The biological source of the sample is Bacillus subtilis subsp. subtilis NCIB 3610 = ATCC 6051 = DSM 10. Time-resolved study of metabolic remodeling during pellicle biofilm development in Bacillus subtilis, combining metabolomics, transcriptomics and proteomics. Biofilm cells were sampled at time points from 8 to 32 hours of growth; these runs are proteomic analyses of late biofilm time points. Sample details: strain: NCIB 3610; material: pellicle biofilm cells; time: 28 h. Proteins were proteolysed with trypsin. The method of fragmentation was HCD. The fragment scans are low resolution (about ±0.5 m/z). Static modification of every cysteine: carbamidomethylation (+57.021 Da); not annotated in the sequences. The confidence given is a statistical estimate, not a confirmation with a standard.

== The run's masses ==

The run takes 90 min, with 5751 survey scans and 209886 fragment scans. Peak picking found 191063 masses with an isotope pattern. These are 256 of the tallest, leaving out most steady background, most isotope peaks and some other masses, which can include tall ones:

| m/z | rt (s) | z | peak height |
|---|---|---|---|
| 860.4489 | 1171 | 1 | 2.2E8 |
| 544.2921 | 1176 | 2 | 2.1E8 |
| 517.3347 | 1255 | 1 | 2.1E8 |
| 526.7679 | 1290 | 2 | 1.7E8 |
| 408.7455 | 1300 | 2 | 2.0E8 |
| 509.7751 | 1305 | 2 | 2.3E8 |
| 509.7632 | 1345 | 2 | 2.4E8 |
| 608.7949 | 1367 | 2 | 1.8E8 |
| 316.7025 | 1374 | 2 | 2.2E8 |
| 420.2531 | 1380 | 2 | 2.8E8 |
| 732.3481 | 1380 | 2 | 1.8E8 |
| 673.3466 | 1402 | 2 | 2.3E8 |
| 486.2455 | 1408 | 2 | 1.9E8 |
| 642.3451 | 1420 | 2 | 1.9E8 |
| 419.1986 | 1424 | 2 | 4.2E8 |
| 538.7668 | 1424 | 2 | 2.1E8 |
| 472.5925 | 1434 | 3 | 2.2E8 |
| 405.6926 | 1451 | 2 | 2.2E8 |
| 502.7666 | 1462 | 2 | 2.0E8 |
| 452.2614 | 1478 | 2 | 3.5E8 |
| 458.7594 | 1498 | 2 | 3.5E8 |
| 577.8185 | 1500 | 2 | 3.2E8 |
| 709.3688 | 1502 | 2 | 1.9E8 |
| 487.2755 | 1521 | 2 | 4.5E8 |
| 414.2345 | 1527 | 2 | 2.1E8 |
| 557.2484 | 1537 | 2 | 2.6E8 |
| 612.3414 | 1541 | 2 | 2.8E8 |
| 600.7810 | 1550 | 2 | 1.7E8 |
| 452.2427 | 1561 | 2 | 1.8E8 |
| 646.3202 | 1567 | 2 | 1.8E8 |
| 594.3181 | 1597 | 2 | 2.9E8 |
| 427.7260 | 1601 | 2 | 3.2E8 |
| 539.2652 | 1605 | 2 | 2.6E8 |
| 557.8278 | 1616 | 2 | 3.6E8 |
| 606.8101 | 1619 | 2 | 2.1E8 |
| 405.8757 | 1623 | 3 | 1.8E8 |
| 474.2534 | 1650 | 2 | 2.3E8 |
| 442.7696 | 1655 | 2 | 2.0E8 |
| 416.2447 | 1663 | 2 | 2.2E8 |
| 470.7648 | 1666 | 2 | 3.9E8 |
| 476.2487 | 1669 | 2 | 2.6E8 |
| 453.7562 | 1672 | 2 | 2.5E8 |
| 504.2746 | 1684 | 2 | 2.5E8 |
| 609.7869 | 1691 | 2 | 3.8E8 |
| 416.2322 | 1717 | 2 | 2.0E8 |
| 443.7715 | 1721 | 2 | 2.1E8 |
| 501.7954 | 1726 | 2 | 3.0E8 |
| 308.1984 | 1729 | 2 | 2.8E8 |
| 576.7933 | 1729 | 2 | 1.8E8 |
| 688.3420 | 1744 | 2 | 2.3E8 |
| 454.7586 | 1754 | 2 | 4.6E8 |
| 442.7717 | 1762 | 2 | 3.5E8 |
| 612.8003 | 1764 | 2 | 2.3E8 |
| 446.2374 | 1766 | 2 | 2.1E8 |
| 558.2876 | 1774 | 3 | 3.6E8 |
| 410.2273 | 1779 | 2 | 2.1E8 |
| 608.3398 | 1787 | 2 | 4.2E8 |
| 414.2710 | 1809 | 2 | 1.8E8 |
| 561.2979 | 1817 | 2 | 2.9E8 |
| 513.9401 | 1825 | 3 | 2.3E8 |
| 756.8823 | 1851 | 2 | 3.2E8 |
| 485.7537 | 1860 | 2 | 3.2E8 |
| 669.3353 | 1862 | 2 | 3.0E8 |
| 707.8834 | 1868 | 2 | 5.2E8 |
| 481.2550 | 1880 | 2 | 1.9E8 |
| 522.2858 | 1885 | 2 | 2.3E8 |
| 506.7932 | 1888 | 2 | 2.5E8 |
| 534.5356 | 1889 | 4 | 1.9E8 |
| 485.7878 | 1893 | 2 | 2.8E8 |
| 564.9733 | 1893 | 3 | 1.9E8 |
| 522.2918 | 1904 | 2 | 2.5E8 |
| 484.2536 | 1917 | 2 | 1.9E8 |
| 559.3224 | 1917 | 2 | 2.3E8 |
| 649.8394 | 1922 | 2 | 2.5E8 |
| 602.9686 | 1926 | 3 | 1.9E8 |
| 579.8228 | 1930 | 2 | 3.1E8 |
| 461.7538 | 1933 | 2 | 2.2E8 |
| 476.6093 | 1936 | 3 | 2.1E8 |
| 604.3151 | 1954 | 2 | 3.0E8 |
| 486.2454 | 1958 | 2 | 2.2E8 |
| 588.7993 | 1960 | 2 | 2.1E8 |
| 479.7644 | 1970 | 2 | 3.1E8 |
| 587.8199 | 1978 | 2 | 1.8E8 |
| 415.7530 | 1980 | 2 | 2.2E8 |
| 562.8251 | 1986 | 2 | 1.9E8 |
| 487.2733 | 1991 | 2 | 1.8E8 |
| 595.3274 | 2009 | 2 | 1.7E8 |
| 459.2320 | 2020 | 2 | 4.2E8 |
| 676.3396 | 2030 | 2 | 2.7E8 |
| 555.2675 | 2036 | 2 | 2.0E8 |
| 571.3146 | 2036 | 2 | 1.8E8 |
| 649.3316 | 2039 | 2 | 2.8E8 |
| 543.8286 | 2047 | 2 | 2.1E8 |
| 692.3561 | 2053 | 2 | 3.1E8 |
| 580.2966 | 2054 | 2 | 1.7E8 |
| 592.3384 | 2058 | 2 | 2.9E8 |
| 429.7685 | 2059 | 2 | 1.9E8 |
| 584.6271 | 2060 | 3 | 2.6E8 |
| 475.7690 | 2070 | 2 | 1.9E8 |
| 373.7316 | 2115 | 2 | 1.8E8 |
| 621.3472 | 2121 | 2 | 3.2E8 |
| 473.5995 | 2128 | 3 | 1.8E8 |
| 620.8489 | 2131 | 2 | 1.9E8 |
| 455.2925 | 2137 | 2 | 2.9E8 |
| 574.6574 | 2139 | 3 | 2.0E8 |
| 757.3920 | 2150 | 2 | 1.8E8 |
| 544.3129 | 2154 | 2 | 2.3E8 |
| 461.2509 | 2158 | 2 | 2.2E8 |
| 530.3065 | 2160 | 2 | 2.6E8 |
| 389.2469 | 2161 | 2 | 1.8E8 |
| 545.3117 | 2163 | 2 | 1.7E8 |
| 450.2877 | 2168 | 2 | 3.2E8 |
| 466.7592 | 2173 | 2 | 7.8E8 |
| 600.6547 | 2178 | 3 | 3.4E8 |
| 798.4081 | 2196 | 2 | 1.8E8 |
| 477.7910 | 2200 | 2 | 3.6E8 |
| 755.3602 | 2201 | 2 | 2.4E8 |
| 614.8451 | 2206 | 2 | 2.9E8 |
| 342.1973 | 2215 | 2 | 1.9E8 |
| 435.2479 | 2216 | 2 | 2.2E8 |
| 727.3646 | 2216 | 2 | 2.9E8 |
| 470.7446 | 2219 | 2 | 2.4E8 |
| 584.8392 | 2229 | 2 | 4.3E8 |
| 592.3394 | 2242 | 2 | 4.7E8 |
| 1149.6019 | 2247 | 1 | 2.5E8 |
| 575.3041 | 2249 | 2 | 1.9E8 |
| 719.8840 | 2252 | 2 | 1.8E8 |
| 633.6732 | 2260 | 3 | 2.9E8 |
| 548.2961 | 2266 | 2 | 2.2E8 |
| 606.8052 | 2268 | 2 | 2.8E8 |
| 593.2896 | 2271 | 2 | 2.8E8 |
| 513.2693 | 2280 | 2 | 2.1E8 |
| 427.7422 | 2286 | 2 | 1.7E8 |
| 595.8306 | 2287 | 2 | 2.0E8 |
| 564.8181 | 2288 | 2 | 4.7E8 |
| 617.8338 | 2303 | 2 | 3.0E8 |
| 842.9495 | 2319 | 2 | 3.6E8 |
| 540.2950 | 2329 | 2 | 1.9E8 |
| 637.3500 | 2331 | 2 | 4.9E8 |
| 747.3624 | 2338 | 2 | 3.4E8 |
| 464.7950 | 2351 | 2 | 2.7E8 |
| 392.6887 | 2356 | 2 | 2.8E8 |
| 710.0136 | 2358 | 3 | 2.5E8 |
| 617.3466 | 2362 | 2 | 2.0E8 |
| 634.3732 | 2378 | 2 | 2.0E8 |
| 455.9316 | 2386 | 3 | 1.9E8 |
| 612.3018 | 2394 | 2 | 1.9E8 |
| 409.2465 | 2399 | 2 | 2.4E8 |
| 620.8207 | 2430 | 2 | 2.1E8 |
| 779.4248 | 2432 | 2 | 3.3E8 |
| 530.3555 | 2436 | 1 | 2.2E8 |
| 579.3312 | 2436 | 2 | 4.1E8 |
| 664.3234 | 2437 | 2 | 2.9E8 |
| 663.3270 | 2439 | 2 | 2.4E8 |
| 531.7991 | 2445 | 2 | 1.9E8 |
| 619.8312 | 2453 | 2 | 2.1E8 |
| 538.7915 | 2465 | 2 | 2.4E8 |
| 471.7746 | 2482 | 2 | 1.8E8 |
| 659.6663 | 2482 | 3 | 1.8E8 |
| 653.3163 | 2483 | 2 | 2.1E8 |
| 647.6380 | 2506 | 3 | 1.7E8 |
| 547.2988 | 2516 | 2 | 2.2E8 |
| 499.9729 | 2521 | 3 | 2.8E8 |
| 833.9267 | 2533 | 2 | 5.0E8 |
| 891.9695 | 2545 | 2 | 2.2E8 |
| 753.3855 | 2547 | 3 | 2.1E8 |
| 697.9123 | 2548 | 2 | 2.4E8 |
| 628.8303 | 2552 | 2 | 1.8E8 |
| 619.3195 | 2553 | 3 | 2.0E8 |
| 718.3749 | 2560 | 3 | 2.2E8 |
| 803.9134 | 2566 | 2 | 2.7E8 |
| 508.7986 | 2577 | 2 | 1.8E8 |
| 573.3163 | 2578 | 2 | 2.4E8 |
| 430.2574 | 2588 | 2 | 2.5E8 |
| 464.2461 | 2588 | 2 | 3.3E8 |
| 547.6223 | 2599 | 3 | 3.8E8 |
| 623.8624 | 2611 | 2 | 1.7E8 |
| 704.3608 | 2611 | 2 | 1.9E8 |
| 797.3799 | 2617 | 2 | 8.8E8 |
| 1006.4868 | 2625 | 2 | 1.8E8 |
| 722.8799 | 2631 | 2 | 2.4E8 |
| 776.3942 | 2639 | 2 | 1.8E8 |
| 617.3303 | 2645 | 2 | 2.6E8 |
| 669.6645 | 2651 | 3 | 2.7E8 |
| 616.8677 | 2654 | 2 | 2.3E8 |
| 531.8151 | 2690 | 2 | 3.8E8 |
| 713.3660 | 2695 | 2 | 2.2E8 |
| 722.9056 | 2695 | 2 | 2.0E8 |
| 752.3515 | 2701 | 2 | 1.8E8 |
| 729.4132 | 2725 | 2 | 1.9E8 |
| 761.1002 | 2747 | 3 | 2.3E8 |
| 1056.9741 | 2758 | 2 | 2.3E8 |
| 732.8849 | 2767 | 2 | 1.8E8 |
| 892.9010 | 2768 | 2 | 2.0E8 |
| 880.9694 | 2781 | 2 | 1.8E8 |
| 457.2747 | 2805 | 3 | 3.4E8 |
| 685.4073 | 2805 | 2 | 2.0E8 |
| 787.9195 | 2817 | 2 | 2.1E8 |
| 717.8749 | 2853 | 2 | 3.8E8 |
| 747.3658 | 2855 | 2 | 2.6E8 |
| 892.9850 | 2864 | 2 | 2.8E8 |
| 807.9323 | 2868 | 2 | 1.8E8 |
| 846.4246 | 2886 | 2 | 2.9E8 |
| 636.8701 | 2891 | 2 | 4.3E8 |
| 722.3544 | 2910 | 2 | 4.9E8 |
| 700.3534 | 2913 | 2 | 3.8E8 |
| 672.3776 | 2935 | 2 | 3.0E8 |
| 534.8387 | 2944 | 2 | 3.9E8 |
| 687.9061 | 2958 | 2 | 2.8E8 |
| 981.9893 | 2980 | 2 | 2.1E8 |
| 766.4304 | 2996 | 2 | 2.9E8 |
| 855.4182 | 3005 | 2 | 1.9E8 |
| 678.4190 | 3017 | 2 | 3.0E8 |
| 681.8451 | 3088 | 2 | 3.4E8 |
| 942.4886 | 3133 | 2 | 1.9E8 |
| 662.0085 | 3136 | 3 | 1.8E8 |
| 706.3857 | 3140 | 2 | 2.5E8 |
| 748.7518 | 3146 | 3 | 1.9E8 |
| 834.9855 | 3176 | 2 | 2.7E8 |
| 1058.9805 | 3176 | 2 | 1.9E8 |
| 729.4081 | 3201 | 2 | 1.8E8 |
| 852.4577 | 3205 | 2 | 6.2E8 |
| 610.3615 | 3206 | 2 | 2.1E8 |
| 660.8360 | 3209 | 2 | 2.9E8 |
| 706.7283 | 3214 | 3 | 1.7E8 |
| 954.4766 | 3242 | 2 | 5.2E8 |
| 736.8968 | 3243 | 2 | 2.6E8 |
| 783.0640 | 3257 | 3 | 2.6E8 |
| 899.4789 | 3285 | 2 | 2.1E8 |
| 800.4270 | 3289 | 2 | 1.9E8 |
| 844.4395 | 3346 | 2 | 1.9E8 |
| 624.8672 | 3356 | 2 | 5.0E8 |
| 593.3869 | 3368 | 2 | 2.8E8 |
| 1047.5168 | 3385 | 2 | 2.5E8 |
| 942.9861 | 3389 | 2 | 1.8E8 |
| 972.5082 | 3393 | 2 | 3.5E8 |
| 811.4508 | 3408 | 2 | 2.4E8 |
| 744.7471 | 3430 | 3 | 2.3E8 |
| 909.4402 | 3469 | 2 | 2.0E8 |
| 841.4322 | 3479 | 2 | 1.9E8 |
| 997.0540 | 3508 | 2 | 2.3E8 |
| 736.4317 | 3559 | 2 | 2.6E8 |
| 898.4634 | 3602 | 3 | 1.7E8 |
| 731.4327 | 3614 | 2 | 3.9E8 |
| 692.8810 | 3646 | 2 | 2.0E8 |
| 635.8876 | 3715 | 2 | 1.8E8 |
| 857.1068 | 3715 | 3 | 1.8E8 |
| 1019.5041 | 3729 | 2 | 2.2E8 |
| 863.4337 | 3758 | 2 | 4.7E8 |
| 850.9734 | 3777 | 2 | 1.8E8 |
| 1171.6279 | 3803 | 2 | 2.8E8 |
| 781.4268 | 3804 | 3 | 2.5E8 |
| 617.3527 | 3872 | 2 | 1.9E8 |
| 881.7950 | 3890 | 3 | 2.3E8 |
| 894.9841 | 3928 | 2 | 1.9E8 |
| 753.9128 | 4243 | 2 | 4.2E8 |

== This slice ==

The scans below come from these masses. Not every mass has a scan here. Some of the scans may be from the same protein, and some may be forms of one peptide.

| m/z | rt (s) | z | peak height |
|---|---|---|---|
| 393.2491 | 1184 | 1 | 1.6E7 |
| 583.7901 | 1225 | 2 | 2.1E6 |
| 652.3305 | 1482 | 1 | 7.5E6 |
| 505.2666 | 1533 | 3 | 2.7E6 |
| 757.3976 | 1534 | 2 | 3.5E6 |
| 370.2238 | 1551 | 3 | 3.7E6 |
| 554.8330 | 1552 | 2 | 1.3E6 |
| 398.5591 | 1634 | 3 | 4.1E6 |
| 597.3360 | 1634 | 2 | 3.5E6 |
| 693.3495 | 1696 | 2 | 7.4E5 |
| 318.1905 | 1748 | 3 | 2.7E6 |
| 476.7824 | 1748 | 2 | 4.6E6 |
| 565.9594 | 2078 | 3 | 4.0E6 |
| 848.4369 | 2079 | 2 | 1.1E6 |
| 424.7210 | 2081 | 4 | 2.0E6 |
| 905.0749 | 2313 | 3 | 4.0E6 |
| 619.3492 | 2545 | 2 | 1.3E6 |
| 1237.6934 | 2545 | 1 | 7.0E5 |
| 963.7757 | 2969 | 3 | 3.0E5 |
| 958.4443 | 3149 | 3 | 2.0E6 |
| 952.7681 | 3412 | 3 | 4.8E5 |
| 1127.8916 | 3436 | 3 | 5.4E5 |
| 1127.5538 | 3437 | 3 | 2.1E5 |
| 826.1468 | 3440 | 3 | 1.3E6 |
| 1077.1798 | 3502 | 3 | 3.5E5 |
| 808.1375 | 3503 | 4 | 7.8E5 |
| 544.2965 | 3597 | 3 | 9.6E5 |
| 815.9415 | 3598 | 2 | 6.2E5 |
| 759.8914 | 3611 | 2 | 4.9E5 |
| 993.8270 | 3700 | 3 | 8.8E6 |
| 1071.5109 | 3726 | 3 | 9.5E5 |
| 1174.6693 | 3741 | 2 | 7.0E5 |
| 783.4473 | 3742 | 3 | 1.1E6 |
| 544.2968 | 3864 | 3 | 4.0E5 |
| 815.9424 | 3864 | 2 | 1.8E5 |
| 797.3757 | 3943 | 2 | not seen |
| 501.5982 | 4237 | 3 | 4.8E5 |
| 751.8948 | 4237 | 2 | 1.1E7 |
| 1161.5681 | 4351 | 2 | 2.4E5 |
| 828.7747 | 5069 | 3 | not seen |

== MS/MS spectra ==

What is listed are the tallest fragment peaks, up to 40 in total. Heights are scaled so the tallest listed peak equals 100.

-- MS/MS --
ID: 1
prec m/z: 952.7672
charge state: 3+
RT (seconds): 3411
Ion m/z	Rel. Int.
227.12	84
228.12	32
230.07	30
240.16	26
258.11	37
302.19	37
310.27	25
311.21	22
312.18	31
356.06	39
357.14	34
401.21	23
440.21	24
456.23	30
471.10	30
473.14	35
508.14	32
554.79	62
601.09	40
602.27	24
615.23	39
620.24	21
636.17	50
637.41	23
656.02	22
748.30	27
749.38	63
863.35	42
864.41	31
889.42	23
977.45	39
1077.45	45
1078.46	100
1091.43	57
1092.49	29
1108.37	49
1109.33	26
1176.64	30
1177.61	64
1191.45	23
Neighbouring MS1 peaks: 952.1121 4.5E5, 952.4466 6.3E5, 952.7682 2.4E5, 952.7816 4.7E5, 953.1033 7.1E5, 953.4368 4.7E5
Call: (-17.03)-QQAESSDHNQMAVQEVNDLIQFADR
How sure: 0.90
Assigned peaks: 749.38 is y6; 554.79 is b10^2; 1091.43 is y9; 636.17 is y5; 1108.37 is b10; 977.45 is y8; 508.14 is y4; 1092.49 is y9 13C; 748.30 is y19^3; 240.16 is b2; 1109.33 is b10 13C; 440.21 is b4; 656.02 is b12^2; 620.24 is b11^2

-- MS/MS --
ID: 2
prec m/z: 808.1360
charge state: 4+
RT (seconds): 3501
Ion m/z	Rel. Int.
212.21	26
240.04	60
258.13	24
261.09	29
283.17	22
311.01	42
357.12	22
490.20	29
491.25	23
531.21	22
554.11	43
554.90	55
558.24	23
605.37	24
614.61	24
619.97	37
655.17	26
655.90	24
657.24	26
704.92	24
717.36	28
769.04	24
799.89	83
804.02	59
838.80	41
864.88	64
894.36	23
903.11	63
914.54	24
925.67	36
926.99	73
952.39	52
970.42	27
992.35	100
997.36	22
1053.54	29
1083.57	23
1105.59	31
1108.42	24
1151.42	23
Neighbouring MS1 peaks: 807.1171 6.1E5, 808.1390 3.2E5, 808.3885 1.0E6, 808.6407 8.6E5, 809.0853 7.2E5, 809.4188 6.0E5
Call: QQAESSDHNQMAVQEVNDLIQFADRLDK
How sure: 0.90
Assigned peaks: 992.35 is y8; 240.04 is b2-NH3; 952.39 is y16^2 or b25^3; 838.80 is y14^2; 1105.59 is y9; 1053.54 is y18^2; 717.36 is y6; 769.04 is b14-H2O^2; 357.12 is y3-H2O; 531.21 is y4; 997.36 is b9

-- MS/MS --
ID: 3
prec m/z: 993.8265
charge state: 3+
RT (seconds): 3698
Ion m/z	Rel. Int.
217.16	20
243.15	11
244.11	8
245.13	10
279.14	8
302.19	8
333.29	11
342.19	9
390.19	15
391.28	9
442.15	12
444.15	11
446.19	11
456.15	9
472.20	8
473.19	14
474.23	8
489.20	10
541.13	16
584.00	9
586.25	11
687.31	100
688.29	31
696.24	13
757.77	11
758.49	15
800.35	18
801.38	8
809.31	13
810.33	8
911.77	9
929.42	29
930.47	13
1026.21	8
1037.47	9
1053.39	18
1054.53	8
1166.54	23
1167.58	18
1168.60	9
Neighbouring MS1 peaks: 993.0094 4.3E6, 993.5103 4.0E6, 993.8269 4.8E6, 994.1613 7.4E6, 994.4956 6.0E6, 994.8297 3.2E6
Call: DQSDLHIDELLADPFGGNIEIPGSEAVK
How sure: 0.90
Assigned peaks: 687.31 is y7; 688.29 is y7 13C; 929.42 is y9; 1166.54 is b10; 1053.39 is b9; 800.35 is y8; 1167.58 is b10 13C; 541.13 is b5-H2O; 696.24 is b6; 809.31 is b7; 930.47 is y9 13C; 757.77 is y15^2; 446.19 is y4; 584.00 is b10^2; 1054.53 is b9 13C; 1026.21 is b19^2; 810.33 is b7 13C; 801.38 is y8 13C

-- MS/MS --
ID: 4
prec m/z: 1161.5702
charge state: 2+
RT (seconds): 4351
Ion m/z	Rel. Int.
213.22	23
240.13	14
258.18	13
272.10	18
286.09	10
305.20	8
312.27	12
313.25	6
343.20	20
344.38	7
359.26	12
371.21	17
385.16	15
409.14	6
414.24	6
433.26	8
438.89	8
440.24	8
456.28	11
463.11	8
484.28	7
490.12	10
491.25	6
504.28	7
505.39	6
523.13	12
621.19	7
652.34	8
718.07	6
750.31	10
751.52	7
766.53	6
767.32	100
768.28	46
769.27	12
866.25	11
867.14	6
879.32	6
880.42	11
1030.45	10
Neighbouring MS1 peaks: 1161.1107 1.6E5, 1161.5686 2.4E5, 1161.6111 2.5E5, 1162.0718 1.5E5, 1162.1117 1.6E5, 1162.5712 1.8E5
Call: VTGLLSFDLSEMYVPFNMMK
How sure: 0.90
Assigned peaks: 767.32 is y6; 768.28 is y6 13C; 343.20 is a4; 371.21 is b4; 240.13 is b3-H2O; 258.18 is b3; 523.13 is y4; 866.25 is y7; 456.28 is a5; 750.31 is y6-NH3; 652.34 is y5-H2O; 484.28 is b5; 409.14 is y3; 867.14 is y7 13C

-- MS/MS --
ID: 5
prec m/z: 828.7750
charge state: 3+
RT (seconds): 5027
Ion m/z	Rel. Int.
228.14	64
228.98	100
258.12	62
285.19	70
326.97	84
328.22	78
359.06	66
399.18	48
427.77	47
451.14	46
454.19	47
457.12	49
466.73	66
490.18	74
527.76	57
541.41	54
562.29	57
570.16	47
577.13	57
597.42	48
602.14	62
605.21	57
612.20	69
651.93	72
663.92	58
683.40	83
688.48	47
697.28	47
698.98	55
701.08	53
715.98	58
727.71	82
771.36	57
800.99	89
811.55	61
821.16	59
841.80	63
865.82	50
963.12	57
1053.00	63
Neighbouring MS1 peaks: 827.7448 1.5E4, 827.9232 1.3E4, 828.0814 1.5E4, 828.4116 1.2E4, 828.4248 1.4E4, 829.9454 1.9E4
Call: unassigned

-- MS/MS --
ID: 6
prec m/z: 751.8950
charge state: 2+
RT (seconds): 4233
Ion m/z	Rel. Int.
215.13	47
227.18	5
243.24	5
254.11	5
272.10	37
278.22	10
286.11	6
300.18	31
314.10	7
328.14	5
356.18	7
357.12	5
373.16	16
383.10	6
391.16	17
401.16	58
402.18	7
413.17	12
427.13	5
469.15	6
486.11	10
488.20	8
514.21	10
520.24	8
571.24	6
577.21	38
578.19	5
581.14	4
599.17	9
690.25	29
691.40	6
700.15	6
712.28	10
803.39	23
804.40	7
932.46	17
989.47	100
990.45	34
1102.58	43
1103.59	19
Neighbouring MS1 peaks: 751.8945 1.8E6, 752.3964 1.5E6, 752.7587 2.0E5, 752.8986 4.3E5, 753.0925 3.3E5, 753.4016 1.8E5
Call: DVGEIGEILGELMK
How sure: 0.99
Assigned peaks: 989.47 is y9; 401.16 is b4; 215.13 is b2; 1102.58 is y10; 577.21 is y5; 272.10 is b3; 990.45 is y9 13C; 690.25 is y6; 803.39 is y7; 1103.59 is y10 13C; 932.46 is y8; 391.16 is y3; 373.16 is a4 or y3-H2O; 486.11 is a5 or y9-H2O^2; 278.22 is y2; 514.21 is b5; 520.24 is y4; 804.40 is y7 13C; 691.40 is y6 13C; 571.24 is b6; 700.15 is b7; 383.10 is b4-H2O; 578.19 is y5 13C; 254.11 is b3-H2O

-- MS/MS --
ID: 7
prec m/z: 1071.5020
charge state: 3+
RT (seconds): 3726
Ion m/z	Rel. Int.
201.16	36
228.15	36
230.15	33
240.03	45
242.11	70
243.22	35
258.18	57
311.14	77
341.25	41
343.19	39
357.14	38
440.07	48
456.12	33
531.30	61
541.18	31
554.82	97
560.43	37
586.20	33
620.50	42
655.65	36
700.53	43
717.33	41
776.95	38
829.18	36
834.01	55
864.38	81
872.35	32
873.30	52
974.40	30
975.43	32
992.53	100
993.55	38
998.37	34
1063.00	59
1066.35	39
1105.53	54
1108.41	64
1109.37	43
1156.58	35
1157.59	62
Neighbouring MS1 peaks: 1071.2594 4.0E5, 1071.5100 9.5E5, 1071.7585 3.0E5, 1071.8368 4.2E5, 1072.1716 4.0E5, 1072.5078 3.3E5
Relative to scan 2, this peptide measures about 17.03 Da lighter. Recurring here: scan 2's y4, y6, y8 and y9.
Call: (-17.03)-QQAESSDHNQMAVQEVNDLIQFADRLDK
How sure: 0.90
Assigned peaks: 992.53 is y8; 554.82 is b10^2; 864.38 is y7; 311.14 is b3; 1108.41 is b10; 531.30 is y4; 834.01 is b15^2; 1105.53 is y9; 440.07 is b4; 240.03 is b2; 1109.37 is b10 13C; 717.33 is y6; 993.55 is y8 13C; 998.37 is b18^2

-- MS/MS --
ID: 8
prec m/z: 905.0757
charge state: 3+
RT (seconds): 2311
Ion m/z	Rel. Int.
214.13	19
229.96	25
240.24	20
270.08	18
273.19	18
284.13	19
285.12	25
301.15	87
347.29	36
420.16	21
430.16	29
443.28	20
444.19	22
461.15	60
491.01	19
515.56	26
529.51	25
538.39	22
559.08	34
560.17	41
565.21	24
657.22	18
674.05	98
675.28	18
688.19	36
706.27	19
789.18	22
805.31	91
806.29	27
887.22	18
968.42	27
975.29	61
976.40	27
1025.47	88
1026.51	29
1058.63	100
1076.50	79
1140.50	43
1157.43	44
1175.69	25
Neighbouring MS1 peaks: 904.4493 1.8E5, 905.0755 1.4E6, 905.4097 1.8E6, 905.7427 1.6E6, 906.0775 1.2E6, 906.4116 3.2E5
Call: YHEEETDATVNGINDGYMNVNSLK
How sure: 0.99
Assigned peaks: 674.05 is b12^2 or y6; 805.31 is y7; 1025.47 is y9; 301.15 is b2; 1076.50 is b9; 975.29 is b8; 461.15 is y4; 1157.43 is b10-H2O; 1140.50 is y10; 560.17 is y5; 688.19 is b5; 347.29 is y3; 559.08 is b4; 430.16 is b3; 1026.51 is y9 13C; 806.29 is y7 13C; 976.40 is b8 13C; 968.42 is y8; 789.18 is b6; 444.19 is y4-NH3; 443.28 is y4-H2O; 273.19 is a2; 657.22 is y6-NH3

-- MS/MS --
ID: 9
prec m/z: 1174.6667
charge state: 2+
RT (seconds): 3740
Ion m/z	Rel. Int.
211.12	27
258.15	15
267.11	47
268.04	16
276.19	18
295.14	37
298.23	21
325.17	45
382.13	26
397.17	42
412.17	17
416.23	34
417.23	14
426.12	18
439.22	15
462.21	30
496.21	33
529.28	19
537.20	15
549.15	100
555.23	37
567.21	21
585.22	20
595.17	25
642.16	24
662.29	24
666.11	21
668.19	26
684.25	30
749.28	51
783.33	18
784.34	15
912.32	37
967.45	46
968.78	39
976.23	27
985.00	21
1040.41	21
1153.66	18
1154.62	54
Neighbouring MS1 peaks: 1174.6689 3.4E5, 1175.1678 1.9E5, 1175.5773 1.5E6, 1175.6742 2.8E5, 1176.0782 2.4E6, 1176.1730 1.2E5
Call: TSPLGEVVWINGQPVEIIGVLK
How sure: 0.90
Assigned peaks: 967.45 is y9; 416.23 is y4; 684.25 is b7; 642.16 is y6; 666.11 is b7-H2O; 567.21 is b6-H2O; 585.22 is b6; 529.28 is y5; 783.33 is b8; 258.15 is a3

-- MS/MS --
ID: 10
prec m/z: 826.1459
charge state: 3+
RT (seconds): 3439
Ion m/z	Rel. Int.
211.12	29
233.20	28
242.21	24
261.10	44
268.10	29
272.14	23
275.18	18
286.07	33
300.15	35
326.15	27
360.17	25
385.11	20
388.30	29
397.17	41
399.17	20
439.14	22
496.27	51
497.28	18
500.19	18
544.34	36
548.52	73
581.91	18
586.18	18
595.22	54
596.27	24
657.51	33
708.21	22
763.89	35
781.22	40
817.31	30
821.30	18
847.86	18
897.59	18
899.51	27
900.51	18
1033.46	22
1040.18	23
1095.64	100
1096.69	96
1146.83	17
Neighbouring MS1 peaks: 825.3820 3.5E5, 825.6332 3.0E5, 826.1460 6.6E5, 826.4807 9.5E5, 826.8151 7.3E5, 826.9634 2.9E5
Against scan 9, this peptide measures about 128.10 Da heavier. Shifted by that mass: that scan's y4 to 544.34 (y5 here), y5 to 657.51 (y6 here), y9 to 1095.64 (y10 here).
Call: TSPLGEVVWINGQPVEIIGVLKK
How sure: 0.90
Assigned peaks: 1095.64 is y10; 548.52 is y10^2; 544.34 is y5; 657.51 is y6; 286.07 is b3; 268.10 is b3-H2O; 388.30 is y3; 899.51 is y8; 399.17 is b4; 900.51 is y8 13C; 847.86 is y15^2; 275.18 is y2

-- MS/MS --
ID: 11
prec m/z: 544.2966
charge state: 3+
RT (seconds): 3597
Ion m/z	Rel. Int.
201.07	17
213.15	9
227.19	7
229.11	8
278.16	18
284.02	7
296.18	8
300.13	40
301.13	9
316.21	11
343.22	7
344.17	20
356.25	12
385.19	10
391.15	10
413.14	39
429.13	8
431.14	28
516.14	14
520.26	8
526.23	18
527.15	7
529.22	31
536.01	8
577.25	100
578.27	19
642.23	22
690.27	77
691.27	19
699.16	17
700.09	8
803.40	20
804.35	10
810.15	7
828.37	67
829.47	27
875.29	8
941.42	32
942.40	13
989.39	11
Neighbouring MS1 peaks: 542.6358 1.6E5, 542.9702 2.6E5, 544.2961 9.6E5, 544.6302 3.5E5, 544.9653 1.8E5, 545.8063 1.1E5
Relative to scan 6, the neutral mass is about 128.09 Da heavier. The peaks in common include scan 6's y2, y3, y4, y5, y6, y7 and y9. Moved by the same mass: that scan's b2 to 343.22 (b3 here), b4 to 529.22 (b5 here), b5 to 642.23 (b6 here), b6 to 699.16 (b7 here), b7 to 828.37 (b8 here).
Call: KDVGEIGEILGELMK
How sure: 0.99
Assigned peaks: 577.25 is y5; 690.27 is y6; 828.37 is b8; 941.42 is b9; 529.22 is b5; 829.47 is b8 13C; 642.23 is b6; 803.40 is y7; 691.27 is y6 13C; 578.27 is y5 13C; 278.16 is y2; 201.07 is b4^2; 699.16 is b7; 942.40 is b9 13C; 989.39 is y9; 391.15 is y3; 804.35 is y7 13C; 700.09 is b7 13C; 520.26 is y4; 343.22 is b3

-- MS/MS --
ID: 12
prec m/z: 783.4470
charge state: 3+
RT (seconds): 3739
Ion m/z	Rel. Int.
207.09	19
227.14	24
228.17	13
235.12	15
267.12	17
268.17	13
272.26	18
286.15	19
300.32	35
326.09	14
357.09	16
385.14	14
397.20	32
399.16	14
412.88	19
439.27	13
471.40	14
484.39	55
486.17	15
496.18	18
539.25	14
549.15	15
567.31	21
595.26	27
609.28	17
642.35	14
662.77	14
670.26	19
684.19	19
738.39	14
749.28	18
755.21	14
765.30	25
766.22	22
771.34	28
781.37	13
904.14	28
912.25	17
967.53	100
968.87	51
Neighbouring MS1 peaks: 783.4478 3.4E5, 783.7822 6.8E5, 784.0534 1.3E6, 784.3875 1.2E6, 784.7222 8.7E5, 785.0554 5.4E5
Same neutral mass as scan 9, at another charge and at about the same time. The peaks in common include that scan's b7, y6 and y9.
Call: TSPLGEVVWINGQPVEIIGVLK
How sure: 0.90
Assigned peaks: 967.53 is y9; 484.39 is y9^2; 771.34 is y7; 765.30 is b8-H2O; 286.15 is b3; 684.19 is b7; 642.35 is y6; 399.16 is b4

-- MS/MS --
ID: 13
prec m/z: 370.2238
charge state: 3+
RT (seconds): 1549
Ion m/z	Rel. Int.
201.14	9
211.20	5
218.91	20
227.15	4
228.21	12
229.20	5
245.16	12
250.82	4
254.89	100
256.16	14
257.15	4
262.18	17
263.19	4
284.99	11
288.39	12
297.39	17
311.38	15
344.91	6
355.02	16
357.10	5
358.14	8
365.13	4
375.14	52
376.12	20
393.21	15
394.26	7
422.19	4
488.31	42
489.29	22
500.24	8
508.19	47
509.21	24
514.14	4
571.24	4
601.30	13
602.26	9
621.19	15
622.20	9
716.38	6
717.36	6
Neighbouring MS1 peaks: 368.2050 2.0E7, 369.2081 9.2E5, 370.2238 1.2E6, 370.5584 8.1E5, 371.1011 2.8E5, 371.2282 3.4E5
Call: RVHDLLLSR
How sure: 0.99
Assigned peaks: 254.89 is b4^2; 375.14 is y3; 508.19 is b4; 488.31 is y4; 262.18 is y2; 621.19 is b5; 393.21 is b3; 311.38 is b5^2; 256.16 is b2; 601.30 is y5; 245.16 is y4^2 or y2-NH3; 228.21 is a2; 358.14 is y3-NH3; 357.10 is y3-H2O; 365.13 is a3

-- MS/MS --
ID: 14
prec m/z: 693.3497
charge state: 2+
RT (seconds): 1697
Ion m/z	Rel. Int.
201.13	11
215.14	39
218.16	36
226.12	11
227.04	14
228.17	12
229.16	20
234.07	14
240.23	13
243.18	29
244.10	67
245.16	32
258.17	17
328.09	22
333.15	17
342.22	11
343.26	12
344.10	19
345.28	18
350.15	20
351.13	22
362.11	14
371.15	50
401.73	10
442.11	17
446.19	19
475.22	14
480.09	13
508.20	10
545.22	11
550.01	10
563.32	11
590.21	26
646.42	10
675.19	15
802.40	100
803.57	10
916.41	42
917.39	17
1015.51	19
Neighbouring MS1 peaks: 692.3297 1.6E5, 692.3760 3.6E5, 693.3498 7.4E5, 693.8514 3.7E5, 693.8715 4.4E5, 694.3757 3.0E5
Call: LEQVNPDDLQSK
How sure: 0.99
Assigned peaks: 802.40 is y7; 371.15 is b3; 916.41 is y8; 215.14 is a2; 243.18 is b2; 590.21 is y5; 344.10 is y3-H2O or y6-H2O^2; 1015.51 is y9; 917.39 is y8 13C; 234.07 is y2; 362.11 is y3; 475.22 is y4; 343.26 is a3; 803.57 is y7 13C; 508.20 is y9^2; 401.73 is y7^2

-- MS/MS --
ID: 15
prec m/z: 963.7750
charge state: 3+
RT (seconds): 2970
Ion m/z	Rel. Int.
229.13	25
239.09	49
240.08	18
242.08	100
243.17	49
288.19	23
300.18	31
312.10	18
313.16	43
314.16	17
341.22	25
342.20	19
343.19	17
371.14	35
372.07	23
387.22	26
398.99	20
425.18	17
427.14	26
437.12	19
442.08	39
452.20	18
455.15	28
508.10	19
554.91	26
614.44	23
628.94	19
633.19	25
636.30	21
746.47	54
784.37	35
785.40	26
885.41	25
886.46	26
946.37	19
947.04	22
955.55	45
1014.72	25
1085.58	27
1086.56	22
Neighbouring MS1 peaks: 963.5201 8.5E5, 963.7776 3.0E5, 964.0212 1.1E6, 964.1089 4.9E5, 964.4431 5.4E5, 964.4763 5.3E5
Call: QQAESSDHNQM(+15.99)AVQEVNDLIQFADR
How sure: 0.90
Assigned peaks: 746.47 is b7; 239.09 is b2-H2O; 442.08 is b8^2; 300.18 is a3; 1014.72 is b18^2; 229.13 is a2 or b4^2; 947.04 is y16^2; 636.30 is y5; 508.10 is y4

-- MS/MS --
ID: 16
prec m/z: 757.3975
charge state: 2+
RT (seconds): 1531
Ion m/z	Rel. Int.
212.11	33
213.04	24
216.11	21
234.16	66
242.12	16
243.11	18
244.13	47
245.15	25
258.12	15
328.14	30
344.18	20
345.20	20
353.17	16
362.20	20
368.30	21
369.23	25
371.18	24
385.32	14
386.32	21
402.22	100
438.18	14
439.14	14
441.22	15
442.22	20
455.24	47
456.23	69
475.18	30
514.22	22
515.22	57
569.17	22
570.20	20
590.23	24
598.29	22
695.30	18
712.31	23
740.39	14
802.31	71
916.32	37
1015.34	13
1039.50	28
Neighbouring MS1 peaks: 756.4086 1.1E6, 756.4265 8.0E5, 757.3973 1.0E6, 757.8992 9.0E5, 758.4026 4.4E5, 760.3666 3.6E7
Relative to scan 14, this peptide measures about 128.10 Da heavier. Recurring here: scan 14's y2, y3, y4, y5, y7, y8 and y9. Shifted by that mass: that scan's b2 to 371.18 (b3 here).
Call: KLEQVNPDDLQSK
How sure: 0.99
Assigned peaks: 802.31 is y7; 234.16 is y2; 916.32 is y8; 475.18 is y4; 1039.50 is b9; 590.23 is y5; 371.18 is b3; 712.31 is b6; 598.29 is b5; 216.11 is y2-H2O; 362.20 is y3; 344.18 is y3-H2O or y6-H2O^2; 695.30 is b6-NH3; 242.12 is b2; 353.17 is b3-H2O; 1015.34 is y9

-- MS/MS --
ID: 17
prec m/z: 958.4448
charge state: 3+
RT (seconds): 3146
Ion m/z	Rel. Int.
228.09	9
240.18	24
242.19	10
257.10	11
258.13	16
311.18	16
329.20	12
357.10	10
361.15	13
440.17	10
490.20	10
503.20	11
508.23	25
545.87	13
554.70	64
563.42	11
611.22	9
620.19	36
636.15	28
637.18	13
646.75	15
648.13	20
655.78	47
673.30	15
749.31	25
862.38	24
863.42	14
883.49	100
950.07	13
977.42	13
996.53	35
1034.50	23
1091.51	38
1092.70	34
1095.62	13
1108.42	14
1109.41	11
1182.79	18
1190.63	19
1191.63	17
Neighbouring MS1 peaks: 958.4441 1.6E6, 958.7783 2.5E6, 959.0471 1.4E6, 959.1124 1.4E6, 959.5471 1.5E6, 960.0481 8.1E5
Relative to scan 1, this peptide measures about 17.03 Da heavier. The peaks in common include that scan's y4, y5, y6, y8 and y9. Moved by the same mass, divided by the ion's charge: scan 1's b2 to 257.10, b10^2 to 563.42.
Call: QQAESSDHNQMAVQEVNDLIQFADR
How sure: 0.90
Assigned peaks: 1091.51 is y9; 636.15 is y5; 508.23 is y4; 749.31 is y6; 862.38 is y7; 1190.63 is y10; 1191.63 is y10 13C; 311.18 is b3-NH3; 863.42 is y7 13C; 1108.42 is b10-NH3; 637.18 is y5 13C; 361.15 is y3; 977.42 is y8; 1109.41 is b10-NH3 13C; 257.10 is b2; 563.42 is b10^2; 440.17 is b4-NH3; 490.20 is y4-H2O or b9-H2O^2

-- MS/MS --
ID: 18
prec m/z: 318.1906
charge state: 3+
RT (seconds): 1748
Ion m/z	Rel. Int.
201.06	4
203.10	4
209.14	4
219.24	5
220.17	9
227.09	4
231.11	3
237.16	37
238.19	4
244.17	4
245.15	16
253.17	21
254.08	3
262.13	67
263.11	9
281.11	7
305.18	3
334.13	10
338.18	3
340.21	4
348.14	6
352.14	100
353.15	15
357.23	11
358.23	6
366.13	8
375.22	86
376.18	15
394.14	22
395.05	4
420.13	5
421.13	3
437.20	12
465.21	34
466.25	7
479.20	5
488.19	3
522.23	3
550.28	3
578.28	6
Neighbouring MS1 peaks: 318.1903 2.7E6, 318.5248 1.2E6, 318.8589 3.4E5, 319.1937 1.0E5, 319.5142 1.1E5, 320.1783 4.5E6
Compared with scan 13, this peptide measures about 156.10 Da lighter. Recurring here: scan 13's y2 and y3. Moved by the same mass: that scan's b3 to 237.16 (b2 here), b4 to 352.14 (b3 here), b5 to 465.21 (b4 here).
Call: VHDLLLSR
How sure: 0.99
Assigned peaks: 352.14 is b3; 375.22 is y3; 262.13 is y2; 237.16 is b2; 465.21 is b4; 245.15 is y2-NH3 or y4^2; 376.18 is y3 13C; 353.15 is b3 13C; 357.23 is y3-H2O; 334.13 is b3-H2O; 466.25 is b4 13C; 578.28 is b5; 209.14 is a2; 244.17 is y2-H2O

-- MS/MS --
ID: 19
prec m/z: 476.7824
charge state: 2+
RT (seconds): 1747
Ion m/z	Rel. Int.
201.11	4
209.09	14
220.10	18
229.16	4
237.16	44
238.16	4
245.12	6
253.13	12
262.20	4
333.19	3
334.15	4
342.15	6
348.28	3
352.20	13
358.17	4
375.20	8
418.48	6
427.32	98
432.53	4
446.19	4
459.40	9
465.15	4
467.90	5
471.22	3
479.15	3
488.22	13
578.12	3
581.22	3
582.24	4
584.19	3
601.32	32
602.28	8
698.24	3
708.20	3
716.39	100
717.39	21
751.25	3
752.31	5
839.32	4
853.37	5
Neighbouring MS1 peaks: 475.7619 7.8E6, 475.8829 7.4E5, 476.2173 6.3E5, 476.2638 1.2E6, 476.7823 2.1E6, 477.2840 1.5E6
The same neutral mass as scan 18, at another charge and at about the same time. The peaks in common include scan 18's b2, b3, b4, b5, y2 and y3.
Call: VHDLLLSR
How sure: 0.99
Assigned peaks: 716.39 is y6; 427.32 is y7^2; 237.16 is b2; 601.32 is y5; 717.39 is y6 13C; 220.10 is b2-NH3; 209.09 is a2; 352.20 is b3; 488.22 is y4; 375.20 is y3; 602.28 is y5 13C; 467.90 is prec-H2O^2; 853.37 is y7; 465.15 is b4; 262.20 is y2; 358.17 is y3-NH3; 334.15 is b3-H2O; 471.22 is y4-NH3; 578.12 is b5

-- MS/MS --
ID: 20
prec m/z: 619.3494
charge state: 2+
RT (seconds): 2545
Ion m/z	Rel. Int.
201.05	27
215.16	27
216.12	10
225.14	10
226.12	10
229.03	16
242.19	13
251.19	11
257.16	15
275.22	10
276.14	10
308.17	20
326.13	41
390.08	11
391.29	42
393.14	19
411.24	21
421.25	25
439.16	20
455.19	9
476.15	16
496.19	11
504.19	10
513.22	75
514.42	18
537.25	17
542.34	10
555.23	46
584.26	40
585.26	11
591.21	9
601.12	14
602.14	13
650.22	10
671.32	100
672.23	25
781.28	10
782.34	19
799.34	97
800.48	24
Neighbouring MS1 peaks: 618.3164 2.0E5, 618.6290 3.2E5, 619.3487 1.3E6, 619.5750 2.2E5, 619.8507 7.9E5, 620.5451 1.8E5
Call: (-17.03)-QITIQSAPQIR
How sure: 0.99
Assigned peaks: 671.32 is y6; 799.34 is y7; 513.22 is y4; 391.29 is y7-H2O^2; 326.13 is b3; 584.26 is y5; 421.25 is b4-H2O; 672.23 is y6 13C; 800.48 is y7 13C; 411.24 is a4; 308.17 is b3-H2O; 439.16 is b4; 782.34 is y7-NH3; 496.19 is y4-NH3; 585.26 is y5 13C; 225.14 is b2

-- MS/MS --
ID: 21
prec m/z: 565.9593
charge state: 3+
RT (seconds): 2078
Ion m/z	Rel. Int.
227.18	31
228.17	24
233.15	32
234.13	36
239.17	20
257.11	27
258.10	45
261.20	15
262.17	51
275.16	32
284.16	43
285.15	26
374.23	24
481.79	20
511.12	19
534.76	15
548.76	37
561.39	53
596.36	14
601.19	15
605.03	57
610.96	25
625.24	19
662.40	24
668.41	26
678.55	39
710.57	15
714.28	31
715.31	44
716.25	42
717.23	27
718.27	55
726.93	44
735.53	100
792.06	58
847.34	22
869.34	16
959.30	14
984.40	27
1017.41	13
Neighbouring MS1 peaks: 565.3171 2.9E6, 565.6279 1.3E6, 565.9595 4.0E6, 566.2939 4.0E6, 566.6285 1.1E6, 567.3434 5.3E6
Call: LLNFSHDMINHVQK
How sure: 0.99
Assigned peaks: 735.53 is y12^2; 792.06 is y13^2; 605.03 is y10^2; 561.39 is y9^2; 678.55 is y11^2; 275.16 is y2; 227.18 is b2; 257.11 is y2-H2O; 984.40 is y8; 374.23 is y3; 625.24 is y5; 511.12 is y4; 869.34 is y7

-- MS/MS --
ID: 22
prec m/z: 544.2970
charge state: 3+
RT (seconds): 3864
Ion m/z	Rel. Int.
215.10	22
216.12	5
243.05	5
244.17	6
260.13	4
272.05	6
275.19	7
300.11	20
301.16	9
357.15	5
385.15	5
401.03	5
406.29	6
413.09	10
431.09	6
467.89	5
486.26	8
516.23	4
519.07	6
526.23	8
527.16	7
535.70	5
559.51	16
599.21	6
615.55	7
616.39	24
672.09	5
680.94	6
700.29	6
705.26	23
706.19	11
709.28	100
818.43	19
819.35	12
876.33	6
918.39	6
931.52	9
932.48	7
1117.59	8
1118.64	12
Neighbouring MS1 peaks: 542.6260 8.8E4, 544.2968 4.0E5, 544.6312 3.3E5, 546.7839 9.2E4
Against scan 6, this peptide measures about 128.09 Da heavier. Shared peaks include scan 6's b2, b3 and b7. Shifted by that mass: that scan's y2 to 406.29 (y3 here), y5 to 705.26 (y6 here), y6 to 818.43 (y7 here), y7 to 931.52 (y8 here), y9 to 1117.59 (y10 here).
Call: DVGEIGEILGELMKK
How sure: 0.99
Assigned peaks: 709.28 is y13^2; 705.26 is y6; 215.10 is b2; 818.43 is y7; 559.51 is y10^2; 819.35 is y7 13C; 706.19 is y6 13C; 931.52 is y8; 1117.59 is y10; 486.26 is a5; 275.19 is y2; 406.29 is y3; 244.17 is a3; 700.29 is b7; 272.05 is b3; 260.13 is y4^2

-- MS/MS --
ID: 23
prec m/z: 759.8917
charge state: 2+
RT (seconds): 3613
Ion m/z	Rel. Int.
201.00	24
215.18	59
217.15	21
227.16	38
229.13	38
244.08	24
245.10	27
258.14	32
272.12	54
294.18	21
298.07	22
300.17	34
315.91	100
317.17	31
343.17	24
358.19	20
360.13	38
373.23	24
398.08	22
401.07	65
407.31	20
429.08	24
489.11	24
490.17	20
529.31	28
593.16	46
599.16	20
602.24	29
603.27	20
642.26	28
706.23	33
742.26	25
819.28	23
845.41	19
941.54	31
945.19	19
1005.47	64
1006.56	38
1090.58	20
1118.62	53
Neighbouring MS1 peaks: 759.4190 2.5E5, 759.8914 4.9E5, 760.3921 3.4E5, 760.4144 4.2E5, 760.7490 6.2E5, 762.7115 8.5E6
Relative to scan 6, this peptide measures about 15.99 Da heavier. Shared peaks include scan 6's b2, b3 and b4. Shifted by that mass: that scan's y2 to 294.18, y3 to 407.31, y5 to 593.16, y6 to 706.23, y7 to 819.28.
Call: DVGEIGEILGELM(+15.99)K
How sure: 0.99
Assigned peaks: 401.07 is b4; 1005.47 is y9; 215.18 is b2; 272.12 is b3; 1118.62 is y10; 593.16 is y5; 1006.56 is y9 13C; 706.23 is y6; 244.08 is a3; 373.23 is a4; 819.28 is y7; 294.18 is y2; 407.31 is y3

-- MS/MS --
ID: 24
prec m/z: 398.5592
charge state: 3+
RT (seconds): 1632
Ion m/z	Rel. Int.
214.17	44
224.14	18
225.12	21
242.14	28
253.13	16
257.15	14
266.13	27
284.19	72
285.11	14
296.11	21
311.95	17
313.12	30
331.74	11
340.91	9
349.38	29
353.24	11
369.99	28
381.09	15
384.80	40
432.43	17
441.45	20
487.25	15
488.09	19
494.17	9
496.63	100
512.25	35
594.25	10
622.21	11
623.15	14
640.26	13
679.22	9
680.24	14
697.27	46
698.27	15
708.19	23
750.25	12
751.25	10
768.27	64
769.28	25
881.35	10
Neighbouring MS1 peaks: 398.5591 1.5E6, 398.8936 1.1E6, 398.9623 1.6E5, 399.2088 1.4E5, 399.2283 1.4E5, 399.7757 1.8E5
Call: AIQLAGQIDHK
How sure: 0.99
Assigned peaks: 284.19 is y2; 768.27 is y7; 697.27 is y6; 214.17 is y5^3; 384.80 is y7^2; 512.25 is y4; 313.12 is b3; 349.38 is y6^2; 266.13 is y2-H2O; 769.28 is y7 13C; 296.11 is b3-NH3; 441.45 is y8^2; 381.09 is y3-H2O; 698.27 is y6 13C; 680.24 is y6-NH3; 640.26 is y5; 881.35 is y8; 494.17 is y4-H2O

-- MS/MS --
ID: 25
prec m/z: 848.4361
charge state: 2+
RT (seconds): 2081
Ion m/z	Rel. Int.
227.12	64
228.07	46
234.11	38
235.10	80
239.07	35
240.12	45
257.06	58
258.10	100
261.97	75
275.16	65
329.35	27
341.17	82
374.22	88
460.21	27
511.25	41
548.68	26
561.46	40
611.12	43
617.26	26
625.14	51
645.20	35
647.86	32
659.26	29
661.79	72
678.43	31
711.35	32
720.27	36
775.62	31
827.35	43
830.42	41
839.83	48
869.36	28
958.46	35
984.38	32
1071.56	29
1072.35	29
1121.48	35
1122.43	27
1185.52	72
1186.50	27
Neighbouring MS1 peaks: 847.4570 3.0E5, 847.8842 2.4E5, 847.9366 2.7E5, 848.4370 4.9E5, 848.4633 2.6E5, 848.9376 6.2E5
The same neutral mass as scan 21, at another charge and at about the same time. The peaks in common include that scan's b2, y2, y3, y4, y7, y8, y9^2 and y11^2.
Call: LLNFSHDMINHVQK
How sure: 0.99
Assigned peaks: 374.22 is y3; 341.17 is b3; 661.79 is b11^2; 1185.52 is b10; 275.16 is y2; 227.12 is b2; 257.06 is y2-H2O; 827.35 is b7; 511.25 is y4; 561.46 is y9^2; 720.27 is y6-H2O; 958.46 is b8; 1121.48 is y9; 711.35 is b12^2; 984.38 is y8; 678.43 is y11^2; 1071.56 is b9; 869.36 is y7; 460.21 is a4; 1186.50 is b10 13C; 1122.43 is y9 13C

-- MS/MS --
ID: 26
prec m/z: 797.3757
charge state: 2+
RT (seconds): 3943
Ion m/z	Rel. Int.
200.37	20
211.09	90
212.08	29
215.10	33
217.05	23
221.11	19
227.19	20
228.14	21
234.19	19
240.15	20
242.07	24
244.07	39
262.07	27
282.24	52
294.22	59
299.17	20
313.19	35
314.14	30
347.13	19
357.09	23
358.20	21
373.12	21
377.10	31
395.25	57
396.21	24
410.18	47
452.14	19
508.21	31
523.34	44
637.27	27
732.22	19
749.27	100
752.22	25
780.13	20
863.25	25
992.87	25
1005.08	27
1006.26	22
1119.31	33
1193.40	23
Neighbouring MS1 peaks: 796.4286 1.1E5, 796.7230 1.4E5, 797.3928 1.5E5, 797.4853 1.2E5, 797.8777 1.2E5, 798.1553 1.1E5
Call: no reliable match

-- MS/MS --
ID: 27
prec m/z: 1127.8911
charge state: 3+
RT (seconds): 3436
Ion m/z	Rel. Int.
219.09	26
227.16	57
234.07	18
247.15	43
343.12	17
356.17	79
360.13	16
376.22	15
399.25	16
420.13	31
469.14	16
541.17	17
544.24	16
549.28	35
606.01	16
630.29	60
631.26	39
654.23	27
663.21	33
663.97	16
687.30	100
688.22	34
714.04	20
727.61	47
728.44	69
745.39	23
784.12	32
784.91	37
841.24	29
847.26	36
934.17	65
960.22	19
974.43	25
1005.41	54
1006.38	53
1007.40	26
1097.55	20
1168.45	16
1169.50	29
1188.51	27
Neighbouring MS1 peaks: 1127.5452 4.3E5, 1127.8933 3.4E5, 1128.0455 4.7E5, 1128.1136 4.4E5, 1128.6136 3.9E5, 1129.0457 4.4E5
Call: MNRDQSDLHIDELLADPFGGNIEIPGSEAVK isolated at M+1
How sure: 0.85
Competing matches: something unlisted (0.15)
Assigned peaks: 687.30 is y7; 934.17 is b16^2; 847.26 is b7; 549.28 is b9^2; 688.22 is y7 13C; 663.21 is b11^2; 841.24 is b14^2; 1097.55 is b9; 960.22 is b8; 606.01 is b10^2

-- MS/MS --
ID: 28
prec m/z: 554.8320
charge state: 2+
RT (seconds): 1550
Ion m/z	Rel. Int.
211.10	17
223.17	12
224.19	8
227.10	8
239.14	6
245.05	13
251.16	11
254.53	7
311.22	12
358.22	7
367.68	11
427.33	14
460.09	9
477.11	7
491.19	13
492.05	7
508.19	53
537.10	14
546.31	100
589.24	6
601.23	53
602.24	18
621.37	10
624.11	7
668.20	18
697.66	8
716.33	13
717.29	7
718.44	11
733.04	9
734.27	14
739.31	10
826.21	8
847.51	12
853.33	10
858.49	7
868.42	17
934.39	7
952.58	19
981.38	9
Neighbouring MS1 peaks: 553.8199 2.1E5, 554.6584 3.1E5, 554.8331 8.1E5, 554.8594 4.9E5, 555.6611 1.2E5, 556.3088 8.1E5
The same neutral mass as scan 13, in a different charge state and at about the same time. The peaks in common include scan 13's b4, b4^2, b5, b5^2 and y5.
Call: RVHDLLLSR
How sure: 0.99
Assigned peaks: 601.23 is y5; 508.19 is b4; 952.58 is y8; 602.24 is y5 13C; 734.27 is b6; 427.33 is y7^2; 716.33 is y6; 491.19 is b4-NH3; 245.05 is y2-NH3 or y4^2; 847.51 is b7; 311.22 is b5^2; 367.68 is b6^2; 621.37 is b5; 853.33 is y7; 254.53 is b4^2; 358.22 is y3-NH3; 239.14 is b2-NH3

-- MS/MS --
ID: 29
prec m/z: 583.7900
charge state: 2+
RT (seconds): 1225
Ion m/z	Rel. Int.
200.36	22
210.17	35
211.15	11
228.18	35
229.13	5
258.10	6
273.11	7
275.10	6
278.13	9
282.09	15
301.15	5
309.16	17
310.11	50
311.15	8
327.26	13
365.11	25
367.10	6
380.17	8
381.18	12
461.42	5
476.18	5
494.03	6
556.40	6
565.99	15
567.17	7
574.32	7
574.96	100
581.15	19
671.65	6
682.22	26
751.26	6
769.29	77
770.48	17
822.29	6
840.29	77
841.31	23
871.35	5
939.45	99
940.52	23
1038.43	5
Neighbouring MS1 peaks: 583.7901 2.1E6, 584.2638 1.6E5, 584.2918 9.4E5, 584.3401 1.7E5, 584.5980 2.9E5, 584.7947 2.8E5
Call: QVVASTSESMK
How sure: 0.99
Assigned peaks: 574.96 is prec-H2O^2; 939.45 is y9; 840.29 is y8; 769.29 is y7; 310.11 is b3-NH3; 210.17 is b2-H2O; 228.18 is b2; 682.22 is y6; 365.11 is y3; 841.31 is y8 13C; 940.52 is y9 13C; 581.15 is y5; 309.16 is b3-H2O; 770.48 is y7 13C; 282.09 is y5-H2O^2; 327.26 is b3; 381.18 is b4-NH3; 278.13 is y2; 380.17 is b4-H2O; 494.03 is y4; 751.26 is y7-H2O; 822.29 is y8-H2O; 1038.43 is y10; 871.35 is b9-H2O; 476.18 is y4-H2O

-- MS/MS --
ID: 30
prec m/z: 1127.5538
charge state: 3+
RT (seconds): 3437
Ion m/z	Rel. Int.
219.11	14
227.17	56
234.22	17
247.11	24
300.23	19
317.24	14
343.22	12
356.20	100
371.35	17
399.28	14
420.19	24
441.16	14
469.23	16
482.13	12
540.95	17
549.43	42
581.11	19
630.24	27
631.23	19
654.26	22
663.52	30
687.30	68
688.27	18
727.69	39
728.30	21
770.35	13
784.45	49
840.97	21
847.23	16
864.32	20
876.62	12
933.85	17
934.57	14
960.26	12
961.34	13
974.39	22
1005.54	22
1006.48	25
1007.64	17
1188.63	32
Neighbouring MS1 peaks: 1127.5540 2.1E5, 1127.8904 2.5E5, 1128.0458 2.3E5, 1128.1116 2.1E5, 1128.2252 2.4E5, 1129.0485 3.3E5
Call: MNRDQSDLHIDELLADPFGGNIEIPGSEAVK
How sure: 0.90
Assigned peaks: 687.30 is y7; 784.45 is b13^2; 549.43 is b9^2; 727.69 is b12^2; 663.52 is b11^2; 840.97 is b14^2; 300.23 is y3-NH3; 688.27 is y7 13C; 933.85 is b16^2; 847.23 is b7; 317.24 is y3; 876.62 is b15^2; 960.26 is b8

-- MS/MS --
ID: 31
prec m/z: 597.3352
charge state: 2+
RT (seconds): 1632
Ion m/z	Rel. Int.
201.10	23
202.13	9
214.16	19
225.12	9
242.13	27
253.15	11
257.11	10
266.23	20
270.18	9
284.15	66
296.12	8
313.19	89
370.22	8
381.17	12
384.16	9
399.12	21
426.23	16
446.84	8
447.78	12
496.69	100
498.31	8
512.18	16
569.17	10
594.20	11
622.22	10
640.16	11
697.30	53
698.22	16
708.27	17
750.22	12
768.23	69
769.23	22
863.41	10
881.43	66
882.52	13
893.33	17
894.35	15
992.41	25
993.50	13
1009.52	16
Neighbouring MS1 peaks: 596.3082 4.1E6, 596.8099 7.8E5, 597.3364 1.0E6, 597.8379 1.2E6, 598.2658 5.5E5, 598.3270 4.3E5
Same neutral mass as scan 24, at another charge and at about the same time. Recurring here: scan 24's b3, y2, y4, y5, y6, y7 and y8.
Call: AIQLAGQIDHK
How sure: 0.99
Assigned peaks: 313.19 is b3; 768.23 is y7; 881.43 is y8; 284.15 is y2; 697.30 is y6; 769.23 is y7 13C; 399.12 is y3; 893.33 is b9-NH3; 512.18 is y4; 698.22 is y6 13C; 426.23 is b4; 1009.52 is y9; 882.52 is y8 13C; 381.17 is y3-H2O; 640.16 is y5; 863.41 is y8-H2O; 296.12 is b3-NH3

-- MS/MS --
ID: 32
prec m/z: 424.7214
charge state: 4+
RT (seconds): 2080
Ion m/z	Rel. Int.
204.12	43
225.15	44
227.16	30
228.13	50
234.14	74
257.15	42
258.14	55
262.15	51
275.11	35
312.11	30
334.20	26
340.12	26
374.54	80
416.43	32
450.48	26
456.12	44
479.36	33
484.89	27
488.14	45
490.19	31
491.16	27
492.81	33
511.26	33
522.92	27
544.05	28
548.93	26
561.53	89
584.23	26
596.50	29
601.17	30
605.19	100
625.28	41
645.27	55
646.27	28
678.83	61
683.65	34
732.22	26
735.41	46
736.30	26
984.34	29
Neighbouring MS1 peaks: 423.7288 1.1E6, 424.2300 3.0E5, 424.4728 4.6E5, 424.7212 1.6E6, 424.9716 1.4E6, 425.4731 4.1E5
Same neutral mass as scan 21, in a different charge state and at about the same time. The peaks in common include that scan's y2, y4, y5, y8, y9^2, y10^2, y11^2 and y12^2.
Call: LLNFSHDMINHVQK
How sure: 0.99
Assigned peaks: 605.19 is y10^2; 561.53 is y9^2; 374.54 is y9^3; 678.83 is y11^2; 735.41 is y12^2; 488.14 is b4; 257.15 is y2-H2O; 625.28 is y5; 275.11 is y2; 492.81 is y8^2; 511.26 is y4; 227.16 is b2; 984.34 is y8; 584.23 is b10-H2O^2

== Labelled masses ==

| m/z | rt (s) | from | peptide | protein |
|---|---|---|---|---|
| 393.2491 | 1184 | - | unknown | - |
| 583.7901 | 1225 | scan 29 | QVVASTSESMK | yknZ |
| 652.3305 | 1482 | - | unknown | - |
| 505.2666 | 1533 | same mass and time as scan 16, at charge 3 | KLEQVNPDDLQSK | yaaN |
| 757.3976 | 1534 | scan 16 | KLEQVNPDDLQSK | yaaN |
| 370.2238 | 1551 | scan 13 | RVHDLLLSR | yaaN |
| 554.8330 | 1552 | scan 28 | RVHDLLLSR | yaaN |
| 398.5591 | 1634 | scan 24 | AIQLAGQIDHK | yaaN |
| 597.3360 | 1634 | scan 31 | AIQLAGQIDHK | yaaN |
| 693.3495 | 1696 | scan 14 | LEQVNPDDLQSK | yaaN |
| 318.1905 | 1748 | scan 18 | VHDLLLSR | yaaN |
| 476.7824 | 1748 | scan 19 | VHDLLLSR | yaaN |
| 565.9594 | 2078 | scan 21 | LLNFSHDMINHVQK | yaaN |
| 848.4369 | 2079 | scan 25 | LLNFSHDMINHVQK | yaaN |
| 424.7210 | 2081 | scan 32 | LLNFSHDMINHVQK | yaaN |
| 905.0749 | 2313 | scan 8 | YHEEETDATVNGINDGYMNVNSLK | yknZ |
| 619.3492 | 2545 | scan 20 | (-17.03)-QITIQSAPQIR | yaaN |
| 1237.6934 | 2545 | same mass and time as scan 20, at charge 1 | (-17.03)-QITIQSAPQIR | yaaN |
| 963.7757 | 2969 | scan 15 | QQAESSDHNQM(+15.99)AVQEVNDLIQFADR | yaaN |
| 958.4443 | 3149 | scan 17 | QQAESSDHNQMAVQEVNDLIQFADR | yaaN |
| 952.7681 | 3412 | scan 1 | (-17.03)-QQAESSDHNQMAVQEVNDLIQFADR | yaaN |
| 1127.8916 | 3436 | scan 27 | MNRDQSDLHIDELLADPFGGNIEIPGSEAVK isolated at M+1 | yaaN |
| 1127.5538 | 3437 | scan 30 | MNRDQSDLHIDELLADPFGGNIEIPGSEAVK | yaaN |
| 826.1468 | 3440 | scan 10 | TSPLGEVVWINGQPVEIIGVLKK | yknZ |
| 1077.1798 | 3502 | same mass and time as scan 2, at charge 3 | QQAESSDHNQMAVQEVNDLIQFADRLDK | yaaN |
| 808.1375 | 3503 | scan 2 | QQAESSDHNQMAVQEVNDLIQFADRLDK | yaaN |
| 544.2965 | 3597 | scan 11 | KDVGEIGEILGELMK | yaaN |
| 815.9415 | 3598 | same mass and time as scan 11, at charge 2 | KDVGEIGEILGELMK | yaaN |
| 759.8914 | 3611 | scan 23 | DVGEIGEILGELM(+15.99)K | yaaN |
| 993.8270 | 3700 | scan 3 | DQSDLHIDELLADPFGGNIEIPGSEAVK | yaaN |
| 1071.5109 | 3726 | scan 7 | (-17.03)-QQAESSDHNQMAVQEVNDLIQFADRLDK | yaaN |
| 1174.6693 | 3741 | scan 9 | TSPLGEVVWINGQPVEIIGVLK | yknZ |
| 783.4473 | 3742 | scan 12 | TSPLGEVVWINGQPVEIIGVLK | yknZ |
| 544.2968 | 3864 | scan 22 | DVGEIGEILGELMKK | yaaN |
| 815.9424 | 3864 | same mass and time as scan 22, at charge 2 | DVGEIGEILGELMKK | yaaN |
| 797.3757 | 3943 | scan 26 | unknown | - |
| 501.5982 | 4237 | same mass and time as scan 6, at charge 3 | DVGEIGEILGELMK | yaaN |
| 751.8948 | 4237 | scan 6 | DVGEIGEILGELMK | yaaN |
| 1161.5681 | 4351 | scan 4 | VTGLLSFDLSEMYVPFNMMK | yknZ |
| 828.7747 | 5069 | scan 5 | unknown | - |

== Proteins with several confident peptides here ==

- Scans 1, 2, 3, 6, 7, 11, 13, 14, 15, 16, 17, 18, 19, 20, 21, 22, 23, 24, 25, 27, 28, 30, 31 and 32: 14 peptides of Uncharacterized protein YaaN (yaaN, P37535). These scans cover residues 1-31, 51-61, 77-118 and 207-254 of its 386 residues.
- Scans 4, 8, 9, 10, 12 and 29: 5 peptides of Uncharacterized ABC transporter permease YknZ (yknZ, O31712). These scans cover residues 99-109, 112-135 and 168-210 of its 397 residues.